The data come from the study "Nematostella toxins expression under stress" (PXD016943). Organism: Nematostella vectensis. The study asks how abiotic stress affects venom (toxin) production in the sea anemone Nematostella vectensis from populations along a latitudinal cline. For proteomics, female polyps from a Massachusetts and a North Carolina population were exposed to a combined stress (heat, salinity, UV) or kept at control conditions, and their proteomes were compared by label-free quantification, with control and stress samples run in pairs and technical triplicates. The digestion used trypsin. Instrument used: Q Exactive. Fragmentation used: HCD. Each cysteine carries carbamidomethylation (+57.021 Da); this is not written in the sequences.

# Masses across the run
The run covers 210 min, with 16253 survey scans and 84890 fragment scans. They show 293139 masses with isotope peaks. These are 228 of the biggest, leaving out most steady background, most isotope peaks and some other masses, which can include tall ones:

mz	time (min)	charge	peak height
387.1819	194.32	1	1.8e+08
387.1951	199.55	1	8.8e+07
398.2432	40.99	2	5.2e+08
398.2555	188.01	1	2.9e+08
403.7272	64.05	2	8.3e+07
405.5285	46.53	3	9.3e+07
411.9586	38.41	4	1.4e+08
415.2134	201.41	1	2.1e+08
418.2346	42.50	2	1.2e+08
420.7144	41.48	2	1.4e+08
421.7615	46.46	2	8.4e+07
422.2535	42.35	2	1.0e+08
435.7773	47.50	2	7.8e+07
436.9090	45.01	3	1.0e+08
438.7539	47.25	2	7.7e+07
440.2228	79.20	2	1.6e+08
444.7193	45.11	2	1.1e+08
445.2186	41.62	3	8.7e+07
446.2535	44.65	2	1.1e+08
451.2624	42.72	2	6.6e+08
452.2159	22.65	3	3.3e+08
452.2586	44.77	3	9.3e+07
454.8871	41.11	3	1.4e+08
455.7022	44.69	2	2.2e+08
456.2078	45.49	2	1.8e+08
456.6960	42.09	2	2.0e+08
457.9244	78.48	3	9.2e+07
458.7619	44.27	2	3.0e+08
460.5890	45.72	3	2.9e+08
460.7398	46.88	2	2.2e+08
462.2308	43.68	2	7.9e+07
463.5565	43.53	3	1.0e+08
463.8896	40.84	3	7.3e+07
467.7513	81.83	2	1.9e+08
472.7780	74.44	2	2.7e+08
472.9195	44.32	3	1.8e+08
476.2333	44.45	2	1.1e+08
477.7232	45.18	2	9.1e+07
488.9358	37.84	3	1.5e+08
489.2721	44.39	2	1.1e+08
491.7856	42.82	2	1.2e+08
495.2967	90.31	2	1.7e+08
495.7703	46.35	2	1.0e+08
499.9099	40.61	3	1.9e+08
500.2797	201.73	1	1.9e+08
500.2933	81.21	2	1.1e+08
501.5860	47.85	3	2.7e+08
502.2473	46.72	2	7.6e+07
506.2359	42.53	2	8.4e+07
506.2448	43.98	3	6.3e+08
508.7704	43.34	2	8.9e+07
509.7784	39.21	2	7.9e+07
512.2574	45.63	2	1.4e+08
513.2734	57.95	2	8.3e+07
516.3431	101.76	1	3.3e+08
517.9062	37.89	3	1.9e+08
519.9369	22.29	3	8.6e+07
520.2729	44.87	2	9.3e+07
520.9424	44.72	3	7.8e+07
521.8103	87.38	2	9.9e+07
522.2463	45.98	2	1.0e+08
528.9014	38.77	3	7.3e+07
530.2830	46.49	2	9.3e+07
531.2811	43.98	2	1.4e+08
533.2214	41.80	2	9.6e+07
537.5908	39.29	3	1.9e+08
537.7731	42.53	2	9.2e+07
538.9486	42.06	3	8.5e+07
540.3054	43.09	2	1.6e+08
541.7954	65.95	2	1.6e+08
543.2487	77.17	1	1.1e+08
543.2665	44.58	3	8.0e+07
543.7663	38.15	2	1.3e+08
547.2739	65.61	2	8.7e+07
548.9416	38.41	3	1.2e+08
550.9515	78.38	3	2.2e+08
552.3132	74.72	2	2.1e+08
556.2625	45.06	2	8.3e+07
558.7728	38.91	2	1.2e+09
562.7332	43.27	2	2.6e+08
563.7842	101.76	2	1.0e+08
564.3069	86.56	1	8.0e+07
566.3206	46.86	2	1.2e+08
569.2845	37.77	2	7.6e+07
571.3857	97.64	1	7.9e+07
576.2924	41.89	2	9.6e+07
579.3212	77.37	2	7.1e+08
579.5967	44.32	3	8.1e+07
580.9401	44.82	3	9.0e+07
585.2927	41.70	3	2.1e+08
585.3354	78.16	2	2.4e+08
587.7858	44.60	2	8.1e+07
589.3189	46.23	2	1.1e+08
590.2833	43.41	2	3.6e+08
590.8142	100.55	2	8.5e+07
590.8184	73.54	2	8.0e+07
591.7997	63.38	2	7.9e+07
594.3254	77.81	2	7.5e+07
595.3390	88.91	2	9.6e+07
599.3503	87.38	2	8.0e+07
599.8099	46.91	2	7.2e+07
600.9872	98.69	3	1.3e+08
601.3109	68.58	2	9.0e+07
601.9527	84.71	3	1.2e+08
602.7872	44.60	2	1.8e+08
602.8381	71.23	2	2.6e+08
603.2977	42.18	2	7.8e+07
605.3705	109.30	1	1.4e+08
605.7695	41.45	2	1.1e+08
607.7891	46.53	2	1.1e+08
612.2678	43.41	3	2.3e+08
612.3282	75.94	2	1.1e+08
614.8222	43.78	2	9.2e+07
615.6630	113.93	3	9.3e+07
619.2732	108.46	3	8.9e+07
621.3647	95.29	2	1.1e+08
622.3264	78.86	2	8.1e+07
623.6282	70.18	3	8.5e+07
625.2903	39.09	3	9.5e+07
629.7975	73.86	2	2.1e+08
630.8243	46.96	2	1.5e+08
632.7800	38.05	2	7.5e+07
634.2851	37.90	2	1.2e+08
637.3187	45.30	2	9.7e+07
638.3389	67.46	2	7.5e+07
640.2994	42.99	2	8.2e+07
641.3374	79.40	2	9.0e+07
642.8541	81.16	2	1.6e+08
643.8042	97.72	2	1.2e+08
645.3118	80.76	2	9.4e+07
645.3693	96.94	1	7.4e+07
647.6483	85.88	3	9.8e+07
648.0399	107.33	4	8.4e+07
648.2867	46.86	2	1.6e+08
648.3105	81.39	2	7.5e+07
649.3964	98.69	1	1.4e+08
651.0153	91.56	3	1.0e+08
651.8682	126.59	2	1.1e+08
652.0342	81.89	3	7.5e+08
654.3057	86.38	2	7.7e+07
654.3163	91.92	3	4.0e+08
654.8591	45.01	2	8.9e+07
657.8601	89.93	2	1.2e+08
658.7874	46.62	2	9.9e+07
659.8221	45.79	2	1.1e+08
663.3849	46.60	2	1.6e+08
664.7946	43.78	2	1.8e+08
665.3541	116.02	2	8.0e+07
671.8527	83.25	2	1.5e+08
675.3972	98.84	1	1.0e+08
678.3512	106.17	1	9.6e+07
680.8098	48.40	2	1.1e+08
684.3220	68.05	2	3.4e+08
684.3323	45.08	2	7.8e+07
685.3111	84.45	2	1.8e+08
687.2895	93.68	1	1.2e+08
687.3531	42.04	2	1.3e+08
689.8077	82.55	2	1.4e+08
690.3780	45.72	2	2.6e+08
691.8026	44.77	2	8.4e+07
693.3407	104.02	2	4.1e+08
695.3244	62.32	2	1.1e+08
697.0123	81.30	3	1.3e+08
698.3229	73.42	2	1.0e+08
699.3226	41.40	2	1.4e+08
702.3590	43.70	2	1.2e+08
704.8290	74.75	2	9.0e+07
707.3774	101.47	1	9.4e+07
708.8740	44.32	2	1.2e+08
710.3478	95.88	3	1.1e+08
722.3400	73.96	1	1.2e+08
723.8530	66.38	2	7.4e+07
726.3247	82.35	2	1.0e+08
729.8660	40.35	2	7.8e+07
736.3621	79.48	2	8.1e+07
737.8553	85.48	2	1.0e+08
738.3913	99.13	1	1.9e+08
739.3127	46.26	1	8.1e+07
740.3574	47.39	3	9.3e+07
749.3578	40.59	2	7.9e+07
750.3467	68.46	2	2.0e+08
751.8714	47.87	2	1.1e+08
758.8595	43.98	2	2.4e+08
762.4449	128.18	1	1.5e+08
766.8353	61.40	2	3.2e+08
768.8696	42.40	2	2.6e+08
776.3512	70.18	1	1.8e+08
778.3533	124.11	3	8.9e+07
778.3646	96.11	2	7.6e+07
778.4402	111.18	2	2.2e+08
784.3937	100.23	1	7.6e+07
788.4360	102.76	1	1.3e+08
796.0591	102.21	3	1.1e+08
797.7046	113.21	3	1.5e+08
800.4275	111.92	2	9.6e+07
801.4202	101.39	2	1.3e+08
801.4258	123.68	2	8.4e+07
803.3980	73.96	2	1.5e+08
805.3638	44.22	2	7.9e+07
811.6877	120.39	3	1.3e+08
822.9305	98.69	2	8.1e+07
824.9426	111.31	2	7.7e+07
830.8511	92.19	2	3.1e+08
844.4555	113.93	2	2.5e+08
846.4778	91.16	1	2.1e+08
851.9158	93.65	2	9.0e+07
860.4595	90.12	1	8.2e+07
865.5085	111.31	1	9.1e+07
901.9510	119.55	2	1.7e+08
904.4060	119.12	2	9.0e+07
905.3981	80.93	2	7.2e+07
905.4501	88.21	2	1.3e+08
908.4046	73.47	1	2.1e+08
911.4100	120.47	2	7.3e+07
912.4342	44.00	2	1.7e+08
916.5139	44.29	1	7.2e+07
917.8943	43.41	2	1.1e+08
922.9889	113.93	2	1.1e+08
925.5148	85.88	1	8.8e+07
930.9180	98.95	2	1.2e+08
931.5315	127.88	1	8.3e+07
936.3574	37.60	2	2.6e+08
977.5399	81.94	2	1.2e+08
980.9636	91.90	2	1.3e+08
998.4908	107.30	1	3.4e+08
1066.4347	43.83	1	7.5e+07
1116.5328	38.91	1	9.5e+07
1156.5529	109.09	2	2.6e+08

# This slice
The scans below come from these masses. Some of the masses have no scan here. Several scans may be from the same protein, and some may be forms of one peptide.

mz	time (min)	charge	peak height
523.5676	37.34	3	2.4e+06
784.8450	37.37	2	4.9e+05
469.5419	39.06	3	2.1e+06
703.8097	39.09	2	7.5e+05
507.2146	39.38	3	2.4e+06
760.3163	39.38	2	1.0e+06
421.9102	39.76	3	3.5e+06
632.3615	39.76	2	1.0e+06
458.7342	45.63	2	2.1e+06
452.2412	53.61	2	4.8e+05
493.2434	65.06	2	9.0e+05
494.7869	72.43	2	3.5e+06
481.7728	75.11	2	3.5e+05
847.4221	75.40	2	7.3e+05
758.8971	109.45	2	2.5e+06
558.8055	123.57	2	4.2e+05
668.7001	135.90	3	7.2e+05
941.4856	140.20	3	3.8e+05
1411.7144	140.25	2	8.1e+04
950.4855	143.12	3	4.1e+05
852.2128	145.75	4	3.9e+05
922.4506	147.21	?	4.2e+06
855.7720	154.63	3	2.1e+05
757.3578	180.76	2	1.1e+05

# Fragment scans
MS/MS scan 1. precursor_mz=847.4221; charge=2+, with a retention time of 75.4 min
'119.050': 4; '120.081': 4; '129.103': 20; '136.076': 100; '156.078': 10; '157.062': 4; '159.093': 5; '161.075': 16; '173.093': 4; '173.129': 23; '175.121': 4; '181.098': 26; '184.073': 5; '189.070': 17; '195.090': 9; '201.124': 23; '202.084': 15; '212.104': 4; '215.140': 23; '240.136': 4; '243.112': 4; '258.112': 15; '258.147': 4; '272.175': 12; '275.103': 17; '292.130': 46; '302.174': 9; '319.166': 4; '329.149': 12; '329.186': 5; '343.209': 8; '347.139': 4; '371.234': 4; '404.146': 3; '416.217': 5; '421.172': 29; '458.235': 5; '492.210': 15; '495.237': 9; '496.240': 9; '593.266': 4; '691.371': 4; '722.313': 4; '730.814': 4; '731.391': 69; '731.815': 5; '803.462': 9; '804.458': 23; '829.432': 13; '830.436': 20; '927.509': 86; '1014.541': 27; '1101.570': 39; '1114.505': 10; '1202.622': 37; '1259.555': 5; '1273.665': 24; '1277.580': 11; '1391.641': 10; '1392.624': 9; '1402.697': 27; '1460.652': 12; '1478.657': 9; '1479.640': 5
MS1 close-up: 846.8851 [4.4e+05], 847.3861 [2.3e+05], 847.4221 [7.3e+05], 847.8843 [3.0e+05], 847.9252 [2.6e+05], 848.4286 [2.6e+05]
Candidates, best first:
- YQEATSSPVPGSFAPR - confident
From: Thyroglobulin type-1 domain-containing protein (NEMVEDRAFT_v1g107566, A7S7C0)
Matched peaks: {"imm F": 120.081, "imm Y": 136.076, "int(AT)": 173.093, "y1": 175.121, "int(QE)": 258.112, "y2": 272.175, "b2-NH3": 275.103, "b2": 292.130, "int(QEA)": 329.149, "y3": 343.209, "b3-NH3": 404.146, "b3": 421.172, "b4": 492.210, "b5": 593.266, "y7": 731.391, "y8": 830.436, "y9": 927.509, "y10": 1014.541, "y11": 1101.570, "y12": 1202.622, "y13": 1273.665, "y14": 1402.697}

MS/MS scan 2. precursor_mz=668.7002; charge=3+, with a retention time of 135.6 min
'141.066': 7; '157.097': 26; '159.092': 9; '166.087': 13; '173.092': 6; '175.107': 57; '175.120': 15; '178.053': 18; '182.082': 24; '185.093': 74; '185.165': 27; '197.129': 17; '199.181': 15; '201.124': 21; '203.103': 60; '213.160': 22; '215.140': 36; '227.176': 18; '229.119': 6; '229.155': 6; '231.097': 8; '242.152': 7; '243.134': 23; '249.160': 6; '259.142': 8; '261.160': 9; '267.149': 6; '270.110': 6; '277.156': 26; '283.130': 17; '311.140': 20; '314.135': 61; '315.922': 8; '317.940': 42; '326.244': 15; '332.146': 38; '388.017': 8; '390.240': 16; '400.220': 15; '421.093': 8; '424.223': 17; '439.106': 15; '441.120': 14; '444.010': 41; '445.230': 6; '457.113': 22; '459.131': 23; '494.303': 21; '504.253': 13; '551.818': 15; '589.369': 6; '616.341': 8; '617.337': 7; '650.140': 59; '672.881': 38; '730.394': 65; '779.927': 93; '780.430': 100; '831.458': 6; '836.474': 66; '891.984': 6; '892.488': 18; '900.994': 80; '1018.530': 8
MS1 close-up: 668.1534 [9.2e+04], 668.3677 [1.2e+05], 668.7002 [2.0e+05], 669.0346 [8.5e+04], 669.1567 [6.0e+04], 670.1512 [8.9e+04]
Candidates, best first:
- TTEIVDIEDRLESLITR picked at isotope +1 - confident
From: Nuclear cap-binding protein subunit 1 (NEMVEDRAFT_v1g193215, A7ST09)
Matched peaks: {"a2": 175.107, "y1": 175.120, "b2-H2O": 185.093, "int(IV-CO)": 185.165, "int(IT-H2O)": 197.129, "int(LI-CO)": 199.181, "int(SL)": 201.124, "b2": 203.103, "int(IV)": 213.160, "int(IT)": 215.140, "int(LI)": 227.176, "int(DI)": 229.119, "int(TE)": 231.097, "int(EI)": 243.134, "y2-NH3": 259.142, "b3-H2O": 314.135, "b3": 332.146, "b4": 445.230, "y8++": 494.303, "y9++": 551.818, "y5": 589.369, "y10++": 616.341, "y11++": 672.881, "y12++": 730.394, "y13++": 779.927, "y13++ M+1": 780.430, "y14++": 836.474, "y15-H2O++": 891.984, "y15-NH3++": 892.488, "y15++": 900.994}

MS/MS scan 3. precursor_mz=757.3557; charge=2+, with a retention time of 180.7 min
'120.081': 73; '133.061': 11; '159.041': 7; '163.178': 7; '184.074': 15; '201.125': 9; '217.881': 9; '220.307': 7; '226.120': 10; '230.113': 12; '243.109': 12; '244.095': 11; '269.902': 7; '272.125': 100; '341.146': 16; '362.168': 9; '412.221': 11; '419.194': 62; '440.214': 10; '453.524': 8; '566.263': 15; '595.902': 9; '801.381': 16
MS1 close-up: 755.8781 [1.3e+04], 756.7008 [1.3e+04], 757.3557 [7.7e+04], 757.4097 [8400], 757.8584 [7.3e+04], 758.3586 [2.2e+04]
Candidates, best first:
- [+43.0058]-DLFFFPENVTQN - fairly confident
From: Caspase-3 (NEMVEDRAFT_v1g234845, A7S364)
Matched peaks: {"imm F": 120.081, "y1": 133.061, "b1": 159.041, "int(VT)": 201.125, "int(TQ)": 230.113, "y2-H2O": 243.109, "y2-NH3": 244.095, "b2": 272.125, "int(PEN)": 341.146, "y3": 362.168, "b3": 419.194, "int(PENV)": 440.214, "b4": 566.263, "y7": 801.381}

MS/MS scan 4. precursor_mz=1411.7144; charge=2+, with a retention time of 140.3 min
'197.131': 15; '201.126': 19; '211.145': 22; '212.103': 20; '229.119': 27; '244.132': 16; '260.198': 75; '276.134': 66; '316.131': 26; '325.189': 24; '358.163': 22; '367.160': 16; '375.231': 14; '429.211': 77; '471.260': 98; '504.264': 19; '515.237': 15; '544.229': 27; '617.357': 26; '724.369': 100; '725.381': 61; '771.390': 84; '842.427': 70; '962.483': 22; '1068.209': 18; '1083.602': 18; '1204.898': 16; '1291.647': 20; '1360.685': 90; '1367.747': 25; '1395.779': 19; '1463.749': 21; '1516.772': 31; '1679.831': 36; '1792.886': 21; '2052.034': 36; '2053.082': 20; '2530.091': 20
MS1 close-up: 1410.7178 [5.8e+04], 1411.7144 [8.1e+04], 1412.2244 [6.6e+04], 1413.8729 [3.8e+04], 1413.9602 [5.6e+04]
Candidates, best first:
- DLEADKVASTLYGVGILDETDLEDIK - fairly confident
From: Caspase-3 (NEMVEDRAFT_v1g234845, A7S364)
Matched peaks: {"a2": 201.126, "b2": 229.119, "int(DK)": 244.132, "y2": 260.198, "b3": 358.163, "y3": 375.231, "y4": 504.264, "b5": 544.229, "y5": 617.357, "b7": 771.390, "b8": 842.427, "y8": 962.483, "y12": 1360.685, "y14": 1516.772, "y15": 1679.831, "y16": 1792.886, "y19": 2052.034}

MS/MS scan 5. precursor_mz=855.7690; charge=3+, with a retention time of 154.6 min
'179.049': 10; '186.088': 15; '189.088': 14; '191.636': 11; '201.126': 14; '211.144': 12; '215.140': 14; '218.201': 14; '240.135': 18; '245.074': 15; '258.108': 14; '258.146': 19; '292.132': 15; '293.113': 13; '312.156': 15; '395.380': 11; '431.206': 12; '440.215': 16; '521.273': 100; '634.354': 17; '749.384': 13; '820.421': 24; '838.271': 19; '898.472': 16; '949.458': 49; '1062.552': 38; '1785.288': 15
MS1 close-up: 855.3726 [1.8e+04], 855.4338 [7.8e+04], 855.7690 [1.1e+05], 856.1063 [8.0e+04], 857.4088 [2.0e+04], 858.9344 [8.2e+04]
Candidates, best first:
- STSSLESNLEGLANVLEADLPNYK picked at isotope +1 - fairly confident
From: Nuclear cap-binding protein subunit 1 (NEMVEDRAFT_v1g193215, A7ST09)
Matched peaks: {"int(AN)": 186.088, "b2": 189.088, "int(SL)": 201.126, "int(LP)": 211.144, "b3-H2O": 258.108, "int(DLPN)": 440.215, "y4": 521.273, "y5": 634.354, "y6": 749.384, "y7": 820.421, "y8": 949.458, "y9": 1062.552}

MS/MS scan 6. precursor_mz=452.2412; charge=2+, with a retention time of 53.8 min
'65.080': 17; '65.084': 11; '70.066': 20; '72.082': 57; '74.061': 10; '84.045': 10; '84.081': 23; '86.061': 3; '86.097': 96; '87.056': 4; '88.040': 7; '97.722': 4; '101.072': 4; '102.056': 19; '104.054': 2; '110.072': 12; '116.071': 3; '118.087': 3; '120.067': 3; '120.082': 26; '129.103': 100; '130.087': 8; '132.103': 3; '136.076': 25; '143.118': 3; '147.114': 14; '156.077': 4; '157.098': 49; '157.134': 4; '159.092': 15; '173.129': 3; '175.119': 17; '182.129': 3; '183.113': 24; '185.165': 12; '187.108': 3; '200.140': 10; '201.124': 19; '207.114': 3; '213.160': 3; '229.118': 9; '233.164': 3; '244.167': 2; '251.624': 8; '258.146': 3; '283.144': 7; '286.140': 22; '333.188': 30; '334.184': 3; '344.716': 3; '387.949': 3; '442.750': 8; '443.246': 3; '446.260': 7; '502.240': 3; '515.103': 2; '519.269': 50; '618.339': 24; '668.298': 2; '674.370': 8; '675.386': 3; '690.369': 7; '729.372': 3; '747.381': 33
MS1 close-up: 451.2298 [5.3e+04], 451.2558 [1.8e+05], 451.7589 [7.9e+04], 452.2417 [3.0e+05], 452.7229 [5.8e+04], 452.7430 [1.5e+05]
Candidates, best first:
- GVEVWGTR - fairly confident
From: Thyroglobulin type-1 domain-containing protein (NEMVEDRAFT_v1g107566, A7S7C0)
Matched peaks: {"imm V": 72.082, "imm T": 74.061, "imm E-H2O": 84.045, "imm E": 102.056, "a2": 129.103, "b2": 157.098, "imm W": 159.092, "y1": 175.119, "int(VE-CO)": 201.124, "int(VE)": 229.118, "y4-NH3++": 251.624, "a3": 258.146, "b3": 286.140, "y3": 333.188, "y4-NH3": 502.240, "y4": 519.269, "y5": 618.339, "y6-H2O": 729.372, "y6": 747.381}

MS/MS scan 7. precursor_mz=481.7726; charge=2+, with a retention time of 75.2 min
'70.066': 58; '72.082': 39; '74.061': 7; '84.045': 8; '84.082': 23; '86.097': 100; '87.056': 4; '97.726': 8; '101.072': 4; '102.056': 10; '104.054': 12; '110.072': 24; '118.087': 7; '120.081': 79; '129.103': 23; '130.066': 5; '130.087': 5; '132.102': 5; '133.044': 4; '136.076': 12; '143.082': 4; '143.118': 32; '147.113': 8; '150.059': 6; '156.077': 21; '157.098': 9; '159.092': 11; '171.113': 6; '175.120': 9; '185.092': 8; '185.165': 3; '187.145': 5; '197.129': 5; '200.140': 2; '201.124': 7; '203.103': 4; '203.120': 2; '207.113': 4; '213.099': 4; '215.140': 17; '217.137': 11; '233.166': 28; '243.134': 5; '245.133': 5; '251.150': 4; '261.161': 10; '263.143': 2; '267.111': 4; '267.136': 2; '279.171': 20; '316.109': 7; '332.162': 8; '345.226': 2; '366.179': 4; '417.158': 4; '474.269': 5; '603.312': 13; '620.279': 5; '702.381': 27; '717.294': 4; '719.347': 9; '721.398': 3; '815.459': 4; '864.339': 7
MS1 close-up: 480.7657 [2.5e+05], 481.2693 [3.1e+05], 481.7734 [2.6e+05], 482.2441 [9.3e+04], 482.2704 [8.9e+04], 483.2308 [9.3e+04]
Candidates, best first:
- FLVEEGIR - confident
From: Nuclear cap-binding protein subunit 1 (NEMVEDRAFT_v1g193215, A7ST09)
Matched peaks: {"imm V": 72.082, "imm E-H2O": 84.045, "imm L/I": 86.097, "imm E": 102.056, "imm F": 120.081, "y1": 175.120, "a2": 233.166, "b2": 261.161, "y3": 345.226, "y4": 474.269, "y5": 603.312, "y6": 702.381, "y7": 815.459}

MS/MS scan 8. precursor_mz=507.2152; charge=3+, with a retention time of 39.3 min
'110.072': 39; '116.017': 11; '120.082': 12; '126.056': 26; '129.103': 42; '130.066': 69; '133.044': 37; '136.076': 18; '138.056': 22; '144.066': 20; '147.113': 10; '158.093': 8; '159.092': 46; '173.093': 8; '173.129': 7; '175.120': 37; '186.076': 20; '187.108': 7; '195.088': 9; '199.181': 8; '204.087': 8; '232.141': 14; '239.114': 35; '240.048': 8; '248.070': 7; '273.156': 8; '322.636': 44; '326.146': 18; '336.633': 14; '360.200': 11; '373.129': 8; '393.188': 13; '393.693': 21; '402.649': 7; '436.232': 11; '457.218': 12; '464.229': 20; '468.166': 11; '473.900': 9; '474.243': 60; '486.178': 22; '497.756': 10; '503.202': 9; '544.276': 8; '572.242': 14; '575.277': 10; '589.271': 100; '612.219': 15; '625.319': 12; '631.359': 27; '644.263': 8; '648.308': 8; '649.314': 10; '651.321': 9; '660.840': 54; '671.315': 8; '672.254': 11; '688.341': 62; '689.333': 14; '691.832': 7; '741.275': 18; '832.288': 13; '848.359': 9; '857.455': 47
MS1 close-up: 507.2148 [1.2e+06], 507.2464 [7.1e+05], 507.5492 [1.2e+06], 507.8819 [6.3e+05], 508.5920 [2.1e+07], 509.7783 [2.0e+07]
Candidates, best first:
- THSCWCVDNQGR - confident
From: Thyroglobulin type-1 domain-containing protein (NEMVEDRAFT_v1g107566, A7S7C0)
Matched peaks: {"imm H": 110.072, "imm C(cam)": 133.044, "y1-NH3": 158.093, "imm W": 159.092, "y1": 175.120, "y2": 232.141, "b2": 239.114, "int(SC)": 248.070, "b3": 326.146, "b5++": 336.633, "y3": 360.200, "y4-NH3": 457.218, "b4-H2O": 468.166, "y4": 474.243, "b4": 486.178, "y5-NH3": 572.242, "y5": 589.271, "a5": 644.263, "y6-NH3": 671.315, "b5": 672.254, "y6": 688.341, "b6": 832.288}

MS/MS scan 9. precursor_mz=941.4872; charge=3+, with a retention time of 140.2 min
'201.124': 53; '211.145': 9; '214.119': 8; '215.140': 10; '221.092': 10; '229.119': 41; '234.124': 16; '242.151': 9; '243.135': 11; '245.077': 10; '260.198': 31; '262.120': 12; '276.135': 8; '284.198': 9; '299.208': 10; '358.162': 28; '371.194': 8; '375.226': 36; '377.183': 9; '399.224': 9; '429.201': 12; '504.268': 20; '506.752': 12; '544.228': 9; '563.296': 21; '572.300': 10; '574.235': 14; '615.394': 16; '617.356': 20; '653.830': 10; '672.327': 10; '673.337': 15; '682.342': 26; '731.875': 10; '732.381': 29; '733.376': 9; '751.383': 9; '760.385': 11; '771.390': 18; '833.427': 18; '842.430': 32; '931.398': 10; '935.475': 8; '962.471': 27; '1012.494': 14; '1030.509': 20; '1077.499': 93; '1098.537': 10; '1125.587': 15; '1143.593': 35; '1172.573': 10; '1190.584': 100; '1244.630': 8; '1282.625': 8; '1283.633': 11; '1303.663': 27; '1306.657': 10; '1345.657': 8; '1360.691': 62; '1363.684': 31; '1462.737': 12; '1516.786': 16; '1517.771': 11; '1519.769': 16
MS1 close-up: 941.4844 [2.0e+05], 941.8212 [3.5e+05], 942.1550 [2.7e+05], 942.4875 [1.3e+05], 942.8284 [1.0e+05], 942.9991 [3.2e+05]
The same neutral mass as scan 4, at another charge and at about the same time. The peaks in common include scan 4's b8, y2, y3, y4, y5, y8, y12 and y14.
Candidates, best first:
- DLEADKVASTLYGVGILDETDLEDIK - confident
From: Caspase-3 (NEMVEDRAFT_v1g234845, A7S364)
Matched peaks: {"a2": 201.124, "int(GVG)": 214.119, "int(TL)": 215.140, "int(YG)": 221.092, "b2": 229.119, "int(LE)": 243.135, "int(DE)": 245.077, "y2": 260.198, "int(GIL)": 284.198, "int(KVA)": 299.208, "b3": 358.162, "y3": 375.226, "int(YGVG)": 377.183, "int(GILD)": 399.224, "b4": 429.201, "y4": 504.268, "b10-H2O++": 506.752, "b5": 544.228, "b11-H2O++": 563.296, "b11++": 572.300, "y5": 617.356, "b12++": 653.830, "b6": 672.327, "b13-H2O++": 673.337, "b13++": 682.342, "b14++": 731.875, "y6": 732.381, "b15-H2O++": 751.383, "b15++": 760.385, "b7": 771.390, "y7": 833.427, "b8": 842.430, "prec-H2O+++": 935.475, "y8": 962.471, "b10-H2O": 1012.494, "b10": 1030.509, "y9": 1077.499, "b11-H2O": 1125.587, "b11": 1143.593, "y10-H2O": 1172.573, "y10": 1190.584, "y11": 1303.663, "b12": 1306.657, "b13-H2O": 1345.657, "y12": 1360.691, "b13": 1363.684, "b14": 1462.737, "y14": 1516.786, "b15": 1519.769}

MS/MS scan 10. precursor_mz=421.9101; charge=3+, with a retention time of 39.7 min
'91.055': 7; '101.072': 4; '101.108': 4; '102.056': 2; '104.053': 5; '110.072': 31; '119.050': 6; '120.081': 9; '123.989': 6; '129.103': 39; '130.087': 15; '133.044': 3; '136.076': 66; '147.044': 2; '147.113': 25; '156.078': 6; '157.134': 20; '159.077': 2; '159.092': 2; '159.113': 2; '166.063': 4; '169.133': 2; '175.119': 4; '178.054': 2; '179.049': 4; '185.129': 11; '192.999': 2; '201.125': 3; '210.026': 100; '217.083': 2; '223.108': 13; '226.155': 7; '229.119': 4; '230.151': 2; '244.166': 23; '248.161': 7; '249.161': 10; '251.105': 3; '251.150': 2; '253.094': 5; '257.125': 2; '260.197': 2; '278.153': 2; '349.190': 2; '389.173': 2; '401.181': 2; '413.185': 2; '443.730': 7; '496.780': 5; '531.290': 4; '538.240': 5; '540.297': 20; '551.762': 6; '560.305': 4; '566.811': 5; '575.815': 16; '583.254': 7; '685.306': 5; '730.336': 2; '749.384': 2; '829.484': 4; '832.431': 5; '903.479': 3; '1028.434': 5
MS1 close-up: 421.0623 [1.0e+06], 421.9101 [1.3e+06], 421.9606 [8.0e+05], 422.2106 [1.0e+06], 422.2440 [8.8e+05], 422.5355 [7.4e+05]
Candidates, best first:
- LASYLRPSQTK - confident
From: Caspase-3 (NEMVEDRAFT_v1g234845, A7S364)
Matched peaks: {"imm Q": 101.072, "imm K": 101.108, "y1-H2O": 129.103, "y1-NH3": 130.087, "imm Y": 136.076, "y1": 147.113, "a2": 157.134, "b2": 185.129, "y2-H2O": 230.151, "a3": 244.166, "y2": 248.161, "y8++": 496.780, "y9-H2O++": 531.290, "y9++": 540.297, "y5": 560.305, "y10-H2O++": 566.811, "y10++": 575.815, "y7": 829.484}

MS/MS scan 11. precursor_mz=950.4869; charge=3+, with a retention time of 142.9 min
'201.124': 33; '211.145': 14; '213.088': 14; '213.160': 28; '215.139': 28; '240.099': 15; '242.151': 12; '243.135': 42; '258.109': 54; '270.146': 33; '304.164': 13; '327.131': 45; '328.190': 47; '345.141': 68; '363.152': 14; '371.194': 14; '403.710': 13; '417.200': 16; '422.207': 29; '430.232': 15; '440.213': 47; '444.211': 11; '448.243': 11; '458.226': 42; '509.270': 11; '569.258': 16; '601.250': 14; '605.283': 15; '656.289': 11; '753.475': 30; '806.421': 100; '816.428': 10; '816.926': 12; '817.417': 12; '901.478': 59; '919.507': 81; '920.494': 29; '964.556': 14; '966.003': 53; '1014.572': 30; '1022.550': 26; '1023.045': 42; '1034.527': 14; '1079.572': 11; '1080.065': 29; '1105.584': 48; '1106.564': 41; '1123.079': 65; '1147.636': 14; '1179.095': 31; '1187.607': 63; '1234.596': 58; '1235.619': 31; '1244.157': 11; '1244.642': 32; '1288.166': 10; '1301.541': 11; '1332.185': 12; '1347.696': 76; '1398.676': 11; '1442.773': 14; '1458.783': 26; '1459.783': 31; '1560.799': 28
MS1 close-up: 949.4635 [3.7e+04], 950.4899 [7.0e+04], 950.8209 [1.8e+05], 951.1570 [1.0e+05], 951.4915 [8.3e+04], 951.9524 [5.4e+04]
Candidates, best first:
- STSSLESNLEGLANVLEADLPNYKER - confident
From: Nuclear cap-binding protein subunit 1 (NEMVEDRAFT_v1g193215, A7ST09)
Matched peaks: {"int(SL)": 201.124, "int(LP)": 211.145, "int(VL)": 213.160, "int(LE-CO)": 215.139, "int(GLA)": 242.151, "int(LE)": 243.135, "b3-H2O": 258.109, "y2": 304.164, "b4-H2O": 345.141, "b4": 363.152, "int(EGLA)": 371.194, "y6++": 403.710, "int(SSLE)": 417.200, "int(LESN)": 444.211, "b5-H2O": 458.226, "b6": 605.283, "y6": 806.421, "y14++": 816.428, "y14++ M+1": 816.926, "y16++": 901.478, "y7": 919.507, "y17++": 966.003, "y18++": 1022.550, "y18++ M+1": 1023.045, "y8": 1034.527, "y19++": 1079.572, "y9": 1105.584, "y20++": 1123.079, "y21-NH3++": 1179.095, "y21++": 1187.607, "y10": 1234.596, "y22-NH3++": 1235.619, "y22++": 1244.157, "y11": 1347.696, "y13": 1560.799}

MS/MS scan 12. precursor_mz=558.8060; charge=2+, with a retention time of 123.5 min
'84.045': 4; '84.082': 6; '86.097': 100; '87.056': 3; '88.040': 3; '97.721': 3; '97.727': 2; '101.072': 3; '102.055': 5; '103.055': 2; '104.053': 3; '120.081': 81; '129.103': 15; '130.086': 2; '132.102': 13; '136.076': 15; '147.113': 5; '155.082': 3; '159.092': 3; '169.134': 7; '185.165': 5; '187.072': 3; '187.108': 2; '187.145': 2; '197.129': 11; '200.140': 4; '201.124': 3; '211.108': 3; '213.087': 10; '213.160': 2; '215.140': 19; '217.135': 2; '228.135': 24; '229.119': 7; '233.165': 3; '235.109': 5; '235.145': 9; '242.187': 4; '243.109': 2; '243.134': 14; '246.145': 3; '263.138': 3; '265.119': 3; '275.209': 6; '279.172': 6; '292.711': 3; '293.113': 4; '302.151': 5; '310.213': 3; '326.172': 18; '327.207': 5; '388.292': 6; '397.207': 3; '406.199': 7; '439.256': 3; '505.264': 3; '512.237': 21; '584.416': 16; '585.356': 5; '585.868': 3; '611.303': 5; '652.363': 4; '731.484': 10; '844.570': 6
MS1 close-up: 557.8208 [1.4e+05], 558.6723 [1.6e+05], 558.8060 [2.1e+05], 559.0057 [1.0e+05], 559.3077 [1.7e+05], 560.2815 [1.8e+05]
Candidates, best first:
- VQVPVEADFL - tentative
From: Caspase-3 (NEMVEDRAFT_v1g234845, A7S364), if the peptide is right
Matched peaks: {"imm E-H2O": 84.045, "imm L/I": 86.097, "imm D": 88.040, "imm Q": 101.072, "imm E": 102.055, "imm F": 120.081, "y1": 132.102, "int(VP-CO)": 169.134, "int(AD)": 187.072, "int(VP)": 197.129, "a2": 200.140, "int(VE-CO)": 201.124, "b2-NH3": 211.108, "b2": 228.135, "int(VE)": 229.119, "y2": 279.172, "int(PVE)": 326.172, "b3": 327.207, "int(PVEA)": 397.207, "int(PVEAD)": 512.237, "b6": 652.363}

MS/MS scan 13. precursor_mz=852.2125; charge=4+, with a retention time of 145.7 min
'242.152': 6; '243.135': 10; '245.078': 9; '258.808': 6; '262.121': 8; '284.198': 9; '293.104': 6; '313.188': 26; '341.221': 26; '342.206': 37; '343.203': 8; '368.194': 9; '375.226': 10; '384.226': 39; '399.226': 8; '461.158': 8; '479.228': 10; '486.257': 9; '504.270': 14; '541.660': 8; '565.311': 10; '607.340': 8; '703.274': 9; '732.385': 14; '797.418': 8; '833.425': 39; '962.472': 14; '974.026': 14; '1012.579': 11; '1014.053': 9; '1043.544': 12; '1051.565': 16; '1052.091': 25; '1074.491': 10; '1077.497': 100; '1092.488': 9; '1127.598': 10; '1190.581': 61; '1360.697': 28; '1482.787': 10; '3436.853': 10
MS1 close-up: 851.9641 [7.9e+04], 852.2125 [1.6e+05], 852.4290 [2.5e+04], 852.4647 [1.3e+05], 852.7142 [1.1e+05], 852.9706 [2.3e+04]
Candidates, best first:
- LDLIKDLEADKVASTLYGVGILDETDLEDIK picked at isotope +1 - fairly confident
From: Caspase-3 (NEMVEDRAFT_v1g234845, A7S364)
Matched peaks: {"int(LE)": 243.135, "int(DE)": 245.078, "int(GIL)": 284.198, "b3": 342.206, "y3": 375.226, "int(GILD)": 399.226, "y4-H2O": 486.257, "y4": 504.270, "y6": 732.385, "y7": 833.425, "y8": 962.472, "b19-H2O++": 1014.053, "b20++": 1051.565, "y9": 1077.497, "y10": 1190.581, "y12": 1360.697}

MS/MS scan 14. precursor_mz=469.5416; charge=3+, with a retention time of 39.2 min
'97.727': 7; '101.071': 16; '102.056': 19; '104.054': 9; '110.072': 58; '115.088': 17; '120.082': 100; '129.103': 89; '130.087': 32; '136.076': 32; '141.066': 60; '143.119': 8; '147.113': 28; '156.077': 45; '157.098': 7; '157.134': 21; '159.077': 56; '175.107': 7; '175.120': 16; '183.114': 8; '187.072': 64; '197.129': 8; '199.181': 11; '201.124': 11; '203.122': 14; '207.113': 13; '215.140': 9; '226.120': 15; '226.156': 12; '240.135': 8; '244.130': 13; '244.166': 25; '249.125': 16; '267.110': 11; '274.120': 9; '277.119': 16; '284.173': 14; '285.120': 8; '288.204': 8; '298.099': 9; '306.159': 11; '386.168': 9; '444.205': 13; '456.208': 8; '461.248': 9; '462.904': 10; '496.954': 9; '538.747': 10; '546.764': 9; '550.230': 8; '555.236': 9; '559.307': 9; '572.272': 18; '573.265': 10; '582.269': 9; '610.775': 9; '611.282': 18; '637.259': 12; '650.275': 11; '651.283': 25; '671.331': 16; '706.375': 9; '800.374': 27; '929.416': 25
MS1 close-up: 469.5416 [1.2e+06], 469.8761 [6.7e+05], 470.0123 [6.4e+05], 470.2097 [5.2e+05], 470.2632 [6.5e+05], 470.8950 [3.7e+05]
Candidates, best first:
- ADGSFEEVQCHK - confident
From: Thyroglobulin type-1 domain-containing protein (NEMVEDRAFT_v1g107566, A7S7C0)
Matched peaks: {"imm Q": 101.071, "imm E": 102.056, "imm H": 110.072, "imm F": 120.082, "y1-H2O": 129.103, "y1-NH3": 130.087, "y1": 147.113, "a2": 159.077, "b2": 187.072, "int(FE-CO)": 249.125, "int(FE)": 277.119, "y2": 284.173, "int(CH)": 298.099, "y3": 444.205, "y7-H2O++": 456.208, "y8++": 538.747, "y4-NH3": 555.236, "y9++": 582.269, "y10++": 610.775, "y5": 671.331, "y6": 800.374, "y7": 929.416}

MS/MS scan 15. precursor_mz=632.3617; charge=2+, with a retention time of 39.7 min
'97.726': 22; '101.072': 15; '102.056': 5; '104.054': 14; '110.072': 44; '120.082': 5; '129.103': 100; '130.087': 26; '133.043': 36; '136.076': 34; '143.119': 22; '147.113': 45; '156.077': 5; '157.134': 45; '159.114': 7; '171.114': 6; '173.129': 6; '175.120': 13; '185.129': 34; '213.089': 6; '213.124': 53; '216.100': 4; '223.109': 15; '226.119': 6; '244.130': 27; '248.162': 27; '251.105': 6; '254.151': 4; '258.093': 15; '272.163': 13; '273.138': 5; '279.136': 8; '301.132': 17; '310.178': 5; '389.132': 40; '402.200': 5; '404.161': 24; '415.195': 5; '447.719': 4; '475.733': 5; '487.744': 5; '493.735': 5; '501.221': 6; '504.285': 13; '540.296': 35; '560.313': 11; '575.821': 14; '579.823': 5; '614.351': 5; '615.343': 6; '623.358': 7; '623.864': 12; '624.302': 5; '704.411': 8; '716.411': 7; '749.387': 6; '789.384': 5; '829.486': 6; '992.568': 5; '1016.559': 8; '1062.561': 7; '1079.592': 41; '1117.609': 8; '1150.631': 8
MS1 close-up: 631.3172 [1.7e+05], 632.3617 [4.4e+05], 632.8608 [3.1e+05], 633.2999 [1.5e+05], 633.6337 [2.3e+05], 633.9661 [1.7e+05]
The same neutral mass as scan 10, in a different charge state and at about the same time. Shared peaks include that scan's b2, y1, y2, y5, y7, y9++ and y10++.
Candidates, best first:
- LASYLRPSQTK - confident
From: Caspase-3 (NEMVEDRAFT_v1g234845, A7S364)
Matched peaks: {"imm Q": 101.072, "y1-H2O": 129.103, "y1-NH3": 130.087, "imm Y": 136.076, "y1": 147.113, "a2": 157.134, "b2": 185.129, "y2": 248.162, "b3-H2O": 254.151, "b3": 272.163, "y9++": 540.296, "y5": 560.313, "y10++": 575.821, "prec-H2O++": 623.358, "b6": 704.411, "y6": 716.411, "y7": 829.486, "y8": 992.568, "b9": 1016.559, "y9-NH3": 1062.561, "y9": 1079.592, "b10": 1117.609, "y10": 1150.631}

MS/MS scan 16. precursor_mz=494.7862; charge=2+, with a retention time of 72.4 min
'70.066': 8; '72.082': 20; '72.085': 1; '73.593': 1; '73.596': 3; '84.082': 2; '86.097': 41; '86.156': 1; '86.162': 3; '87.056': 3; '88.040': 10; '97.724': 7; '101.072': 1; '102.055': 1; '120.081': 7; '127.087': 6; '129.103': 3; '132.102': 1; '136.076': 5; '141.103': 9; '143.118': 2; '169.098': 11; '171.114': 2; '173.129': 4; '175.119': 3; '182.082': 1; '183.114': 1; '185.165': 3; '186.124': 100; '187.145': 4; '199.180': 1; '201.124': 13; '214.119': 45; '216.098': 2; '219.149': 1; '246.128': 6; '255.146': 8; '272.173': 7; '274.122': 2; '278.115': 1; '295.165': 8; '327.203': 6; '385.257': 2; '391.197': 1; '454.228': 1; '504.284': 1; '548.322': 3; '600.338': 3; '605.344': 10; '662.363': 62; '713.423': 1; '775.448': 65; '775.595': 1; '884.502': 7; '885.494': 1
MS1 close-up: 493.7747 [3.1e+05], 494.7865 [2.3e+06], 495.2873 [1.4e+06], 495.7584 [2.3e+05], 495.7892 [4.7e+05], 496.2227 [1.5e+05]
Candidates, best first:
- NVIGGYIPR - confident
From: Thyroglobulin type-1 domain-containing protein (NEMVEDRAFT_v1g107566, A7S7C0)
Matched peaks: {"imm P": 70.066, "imm V": 72.082, "imm L/I": 86.097, "a1": 87.056, "imm Y": 136.076, "int(IG-CO)": 143.118, "int(IG)": 171.114, "y1": 175.119, "a2": 186.124, "b2": 214.119, "y2-NH3": 255.146, "y2": 272.173, "int(GGY)": 278.115, "b3": 327.203, "y3": 385.257, "int(IGGY)": 391.197, "y4": 548.322, "y5": 605.344, "y6": 662.363, "y7": 775.448}

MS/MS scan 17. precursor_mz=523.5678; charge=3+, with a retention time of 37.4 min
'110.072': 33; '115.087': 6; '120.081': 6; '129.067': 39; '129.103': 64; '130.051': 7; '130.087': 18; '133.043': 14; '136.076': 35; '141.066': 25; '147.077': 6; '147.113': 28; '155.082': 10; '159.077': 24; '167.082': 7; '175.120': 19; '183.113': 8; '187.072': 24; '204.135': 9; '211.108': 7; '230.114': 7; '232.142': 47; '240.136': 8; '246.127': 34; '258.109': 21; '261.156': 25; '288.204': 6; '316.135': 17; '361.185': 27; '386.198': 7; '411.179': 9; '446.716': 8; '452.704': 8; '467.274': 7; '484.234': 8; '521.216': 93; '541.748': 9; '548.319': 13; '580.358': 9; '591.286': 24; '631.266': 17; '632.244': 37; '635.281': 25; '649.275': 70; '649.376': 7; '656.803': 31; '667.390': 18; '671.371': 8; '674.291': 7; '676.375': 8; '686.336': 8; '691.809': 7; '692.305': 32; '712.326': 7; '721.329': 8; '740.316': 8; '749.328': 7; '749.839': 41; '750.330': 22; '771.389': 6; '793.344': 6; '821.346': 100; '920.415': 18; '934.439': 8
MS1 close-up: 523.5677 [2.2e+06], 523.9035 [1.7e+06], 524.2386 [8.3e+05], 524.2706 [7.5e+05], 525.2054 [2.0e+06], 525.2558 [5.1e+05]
Candidates, best first:
- ADGRYEEVQCEGR - confident
From: Thyroglobulin type-1 domain-containing protein (NEMVEDRAFT_v1g107566, A7S7C0)
Matched peaks: {"imm C(cam)": 133.043, "imm Y": 136.076, "a2": 159.077, "y1": 175.120, "b2": 187.072, "y2": 232.142, "y5-H2O++": 316.135, "y3": 361.185, "b7++": 411.179, "y4": 521.216, "y5-H2O": 631.266, "y5-NH3": 632.244, "y5": 649.275, "b6-H2O": 674.291, "y11++": 691.809, "b6": 692.305, "y12-H2O++": 740.316, "y12++": 749.328, "b7": 821.346, "b8": 920.415}

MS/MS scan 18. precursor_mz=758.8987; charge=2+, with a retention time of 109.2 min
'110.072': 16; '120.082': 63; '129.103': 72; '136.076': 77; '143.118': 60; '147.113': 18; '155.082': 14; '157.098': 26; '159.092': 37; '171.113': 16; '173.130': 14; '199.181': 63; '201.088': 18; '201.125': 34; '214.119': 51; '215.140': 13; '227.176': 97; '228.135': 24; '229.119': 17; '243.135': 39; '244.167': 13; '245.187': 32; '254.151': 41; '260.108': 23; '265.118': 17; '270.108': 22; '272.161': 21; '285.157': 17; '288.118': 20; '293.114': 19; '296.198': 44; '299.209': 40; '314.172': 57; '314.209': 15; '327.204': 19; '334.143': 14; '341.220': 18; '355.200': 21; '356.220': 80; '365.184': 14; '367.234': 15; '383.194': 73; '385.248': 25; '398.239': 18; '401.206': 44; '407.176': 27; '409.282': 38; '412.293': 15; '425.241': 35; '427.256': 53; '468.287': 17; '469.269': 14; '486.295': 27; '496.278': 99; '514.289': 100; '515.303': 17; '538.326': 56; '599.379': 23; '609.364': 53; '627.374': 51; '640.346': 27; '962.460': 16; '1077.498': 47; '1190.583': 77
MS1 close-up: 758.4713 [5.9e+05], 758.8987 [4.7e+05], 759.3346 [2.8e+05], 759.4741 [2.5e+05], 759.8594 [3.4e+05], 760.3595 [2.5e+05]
Against scan 9, the neutral mass is about 1305.66 Da lighter. Shared peaks include scan 9's y9 and y10. Moved by the same mass: that scan's b15 to 214.119 (b3 here).
Candidates, best first:
- GVGILDETDLEDIK - fairly confident
From: Caspase-3 (NEMVEDRAFT_v1g234845, A7S364)
Matched peaks: {"a2": 129.103, "y1": 147.113, "b2": 157.098, "b3": 214.119, "a4": 299.209, "b4": 327.204, "y9": 1077.498, "y10": 1190.583}

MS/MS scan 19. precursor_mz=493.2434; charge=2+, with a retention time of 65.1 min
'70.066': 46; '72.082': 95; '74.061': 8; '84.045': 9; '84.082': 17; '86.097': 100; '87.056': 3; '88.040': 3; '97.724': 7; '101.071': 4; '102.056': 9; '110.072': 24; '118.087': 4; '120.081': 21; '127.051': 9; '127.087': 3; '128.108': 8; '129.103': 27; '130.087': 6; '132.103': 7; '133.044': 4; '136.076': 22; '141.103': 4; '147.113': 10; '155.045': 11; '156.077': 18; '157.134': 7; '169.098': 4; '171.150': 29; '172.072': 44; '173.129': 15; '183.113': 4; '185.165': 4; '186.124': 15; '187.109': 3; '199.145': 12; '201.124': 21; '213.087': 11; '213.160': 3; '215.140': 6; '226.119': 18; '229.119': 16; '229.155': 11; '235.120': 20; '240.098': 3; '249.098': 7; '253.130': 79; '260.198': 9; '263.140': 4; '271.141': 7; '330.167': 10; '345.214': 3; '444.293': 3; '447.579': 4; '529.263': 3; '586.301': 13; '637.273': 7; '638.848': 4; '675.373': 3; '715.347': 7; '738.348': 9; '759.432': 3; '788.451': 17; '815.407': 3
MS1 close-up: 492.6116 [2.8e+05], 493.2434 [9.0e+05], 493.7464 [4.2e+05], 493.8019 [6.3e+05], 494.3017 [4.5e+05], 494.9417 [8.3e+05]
Candidates, best first:
- GNVEGYIPH - confident
From: Thyroglobulin type-1 domain-containing protein (NEMVEDRAFT_v1g107566, A7S7C0)
Matched peaks: {"imm P": 70.066, "imm V": 72.082, "imm E-H2O": 84.045, "imm L/I": 86.097, "imm N": 87.056, "imm E": 102.056, "imm H": 110.072, "imm Y": 136.076, "b2-NH3": 155.045, "y1": 156.077, "b2": 172.072, "int(VE-CO)": 201.124, "int(VE)": 229.119, "y2-H2O": 235.120, "y2": 253.130, "b3": 271.141, "y5": 586.301, "y6": 715.347}

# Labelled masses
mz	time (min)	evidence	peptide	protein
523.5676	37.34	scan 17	ADGRYEEVQCEGR	Thyroglobulin type-1 domain-containing protein (A7S7C0)
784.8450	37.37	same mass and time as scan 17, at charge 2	ADGRYEEVQCEGR	Thyroglobulin type-1 domain-containing protein (A7S7C0)
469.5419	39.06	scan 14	ADGSFEEVQCHK	Thyroglobulin type-1 domain-containing protein (A7S7C0)
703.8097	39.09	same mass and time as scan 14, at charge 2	ADGSFEEVQCHK	Thyroglobulin type-1 domain-containing protein (A7S7C0)
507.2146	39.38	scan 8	THSCWCVDNQGR	Thyroglobulin type-1 domain-containing protein (A7S7C0)
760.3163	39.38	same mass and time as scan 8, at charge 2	THSCWCVDNQGR	Thyroglobulin type-1 domain-containing protein (A7S7C0)
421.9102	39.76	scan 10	LASYLRPSQTK	Caspase-3 (A7S364)
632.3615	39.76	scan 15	LASYLRPSQTK	Caspase-3 (A7S364)
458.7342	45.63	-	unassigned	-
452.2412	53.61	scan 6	GVEVWGTR	Thyroglobulin type-1 domain-containing protein (A7S7C0)
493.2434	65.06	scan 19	GNVEGYIPH	Thyroglobulin type-1 domain-containing protein (A7S7C0)
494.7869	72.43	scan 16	NVIGGYIPR	Thyroglobulin type-1 domain-containing protein (A7S7C0)
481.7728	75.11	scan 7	FLVEEGIR	Nuclear cap-binding protein subunit 1 (A7ST09)
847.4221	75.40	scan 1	YQEATSSPVPGSFAPR	Thyroglobulin type-1 domain-containing protein (A7S7C0)
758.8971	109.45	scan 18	GVGILDETDLEDIK	Caspase-3 (A7S364)
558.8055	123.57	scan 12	VQVPVEADFL (uncertain)	Caspase-3 (A7S364), if the peptide is right
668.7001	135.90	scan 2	TTEIVDIEDRLESLITR picked at isotope +1	Nuclear cap-binding protein subunit 1 (A7ST09)
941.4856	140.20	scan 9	DLEADKVASTLYGVGILDETDLEDIK	Caspase-3 (A7S364)
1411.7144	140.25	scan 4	DLEADKVASTLYGVGILDETDLEDIK	Caspase-3 (A7S364)
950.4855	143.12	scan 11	STSSLESNLEGLANVLEADLPNYKER	Nuclear cap-binding protein subunit 1 (A7ST09)
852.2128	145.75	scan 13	LDLIKDLEADKVASTLYGVGILDETDLEDIK picked at isotope +1	Caspase-3 (A7S364)
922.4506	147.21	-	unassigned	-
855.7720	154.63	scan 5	STSSLESNLEGLANVLEADLPNYK picked at isotope +1	Nuclear cap-binding protein subunit 1 (A7ST09)
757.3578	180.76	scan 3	[+43.0058]-DLFFFPENVTQN	Caspase-3 (A7S364)

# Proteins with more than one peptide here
- Scans 1, 6, 8, 14, 16, 17 and 19: 7 peptides of Thyroglobulin type-1 domain-containing protein (NEMVEDRAFT_v1g107566, A7S7C0). These scans cover residues 16-24, 27-51, 78-93, 96-107, 154-162 and 188-195 of its 207 residues.
- Scans 2, 5, 7 and 11: 4 peptides of Nuclear cap-binding protein subunit 1 (NEMVEDRAFT_v1g193215, A7ST09). These scans cover residues 22-38, 43-68 and 313-320 of its 804 residues.
- Scans 3, 4, 9, 10, 13, 15 and 18: 5 peptides of Caspase-3 (NEMVEDRAFT_v1g234845, A7S364). These scans cover residues 14-44, 82-92 and 381-392 of its 392 residues. Scan 12 may belong here too.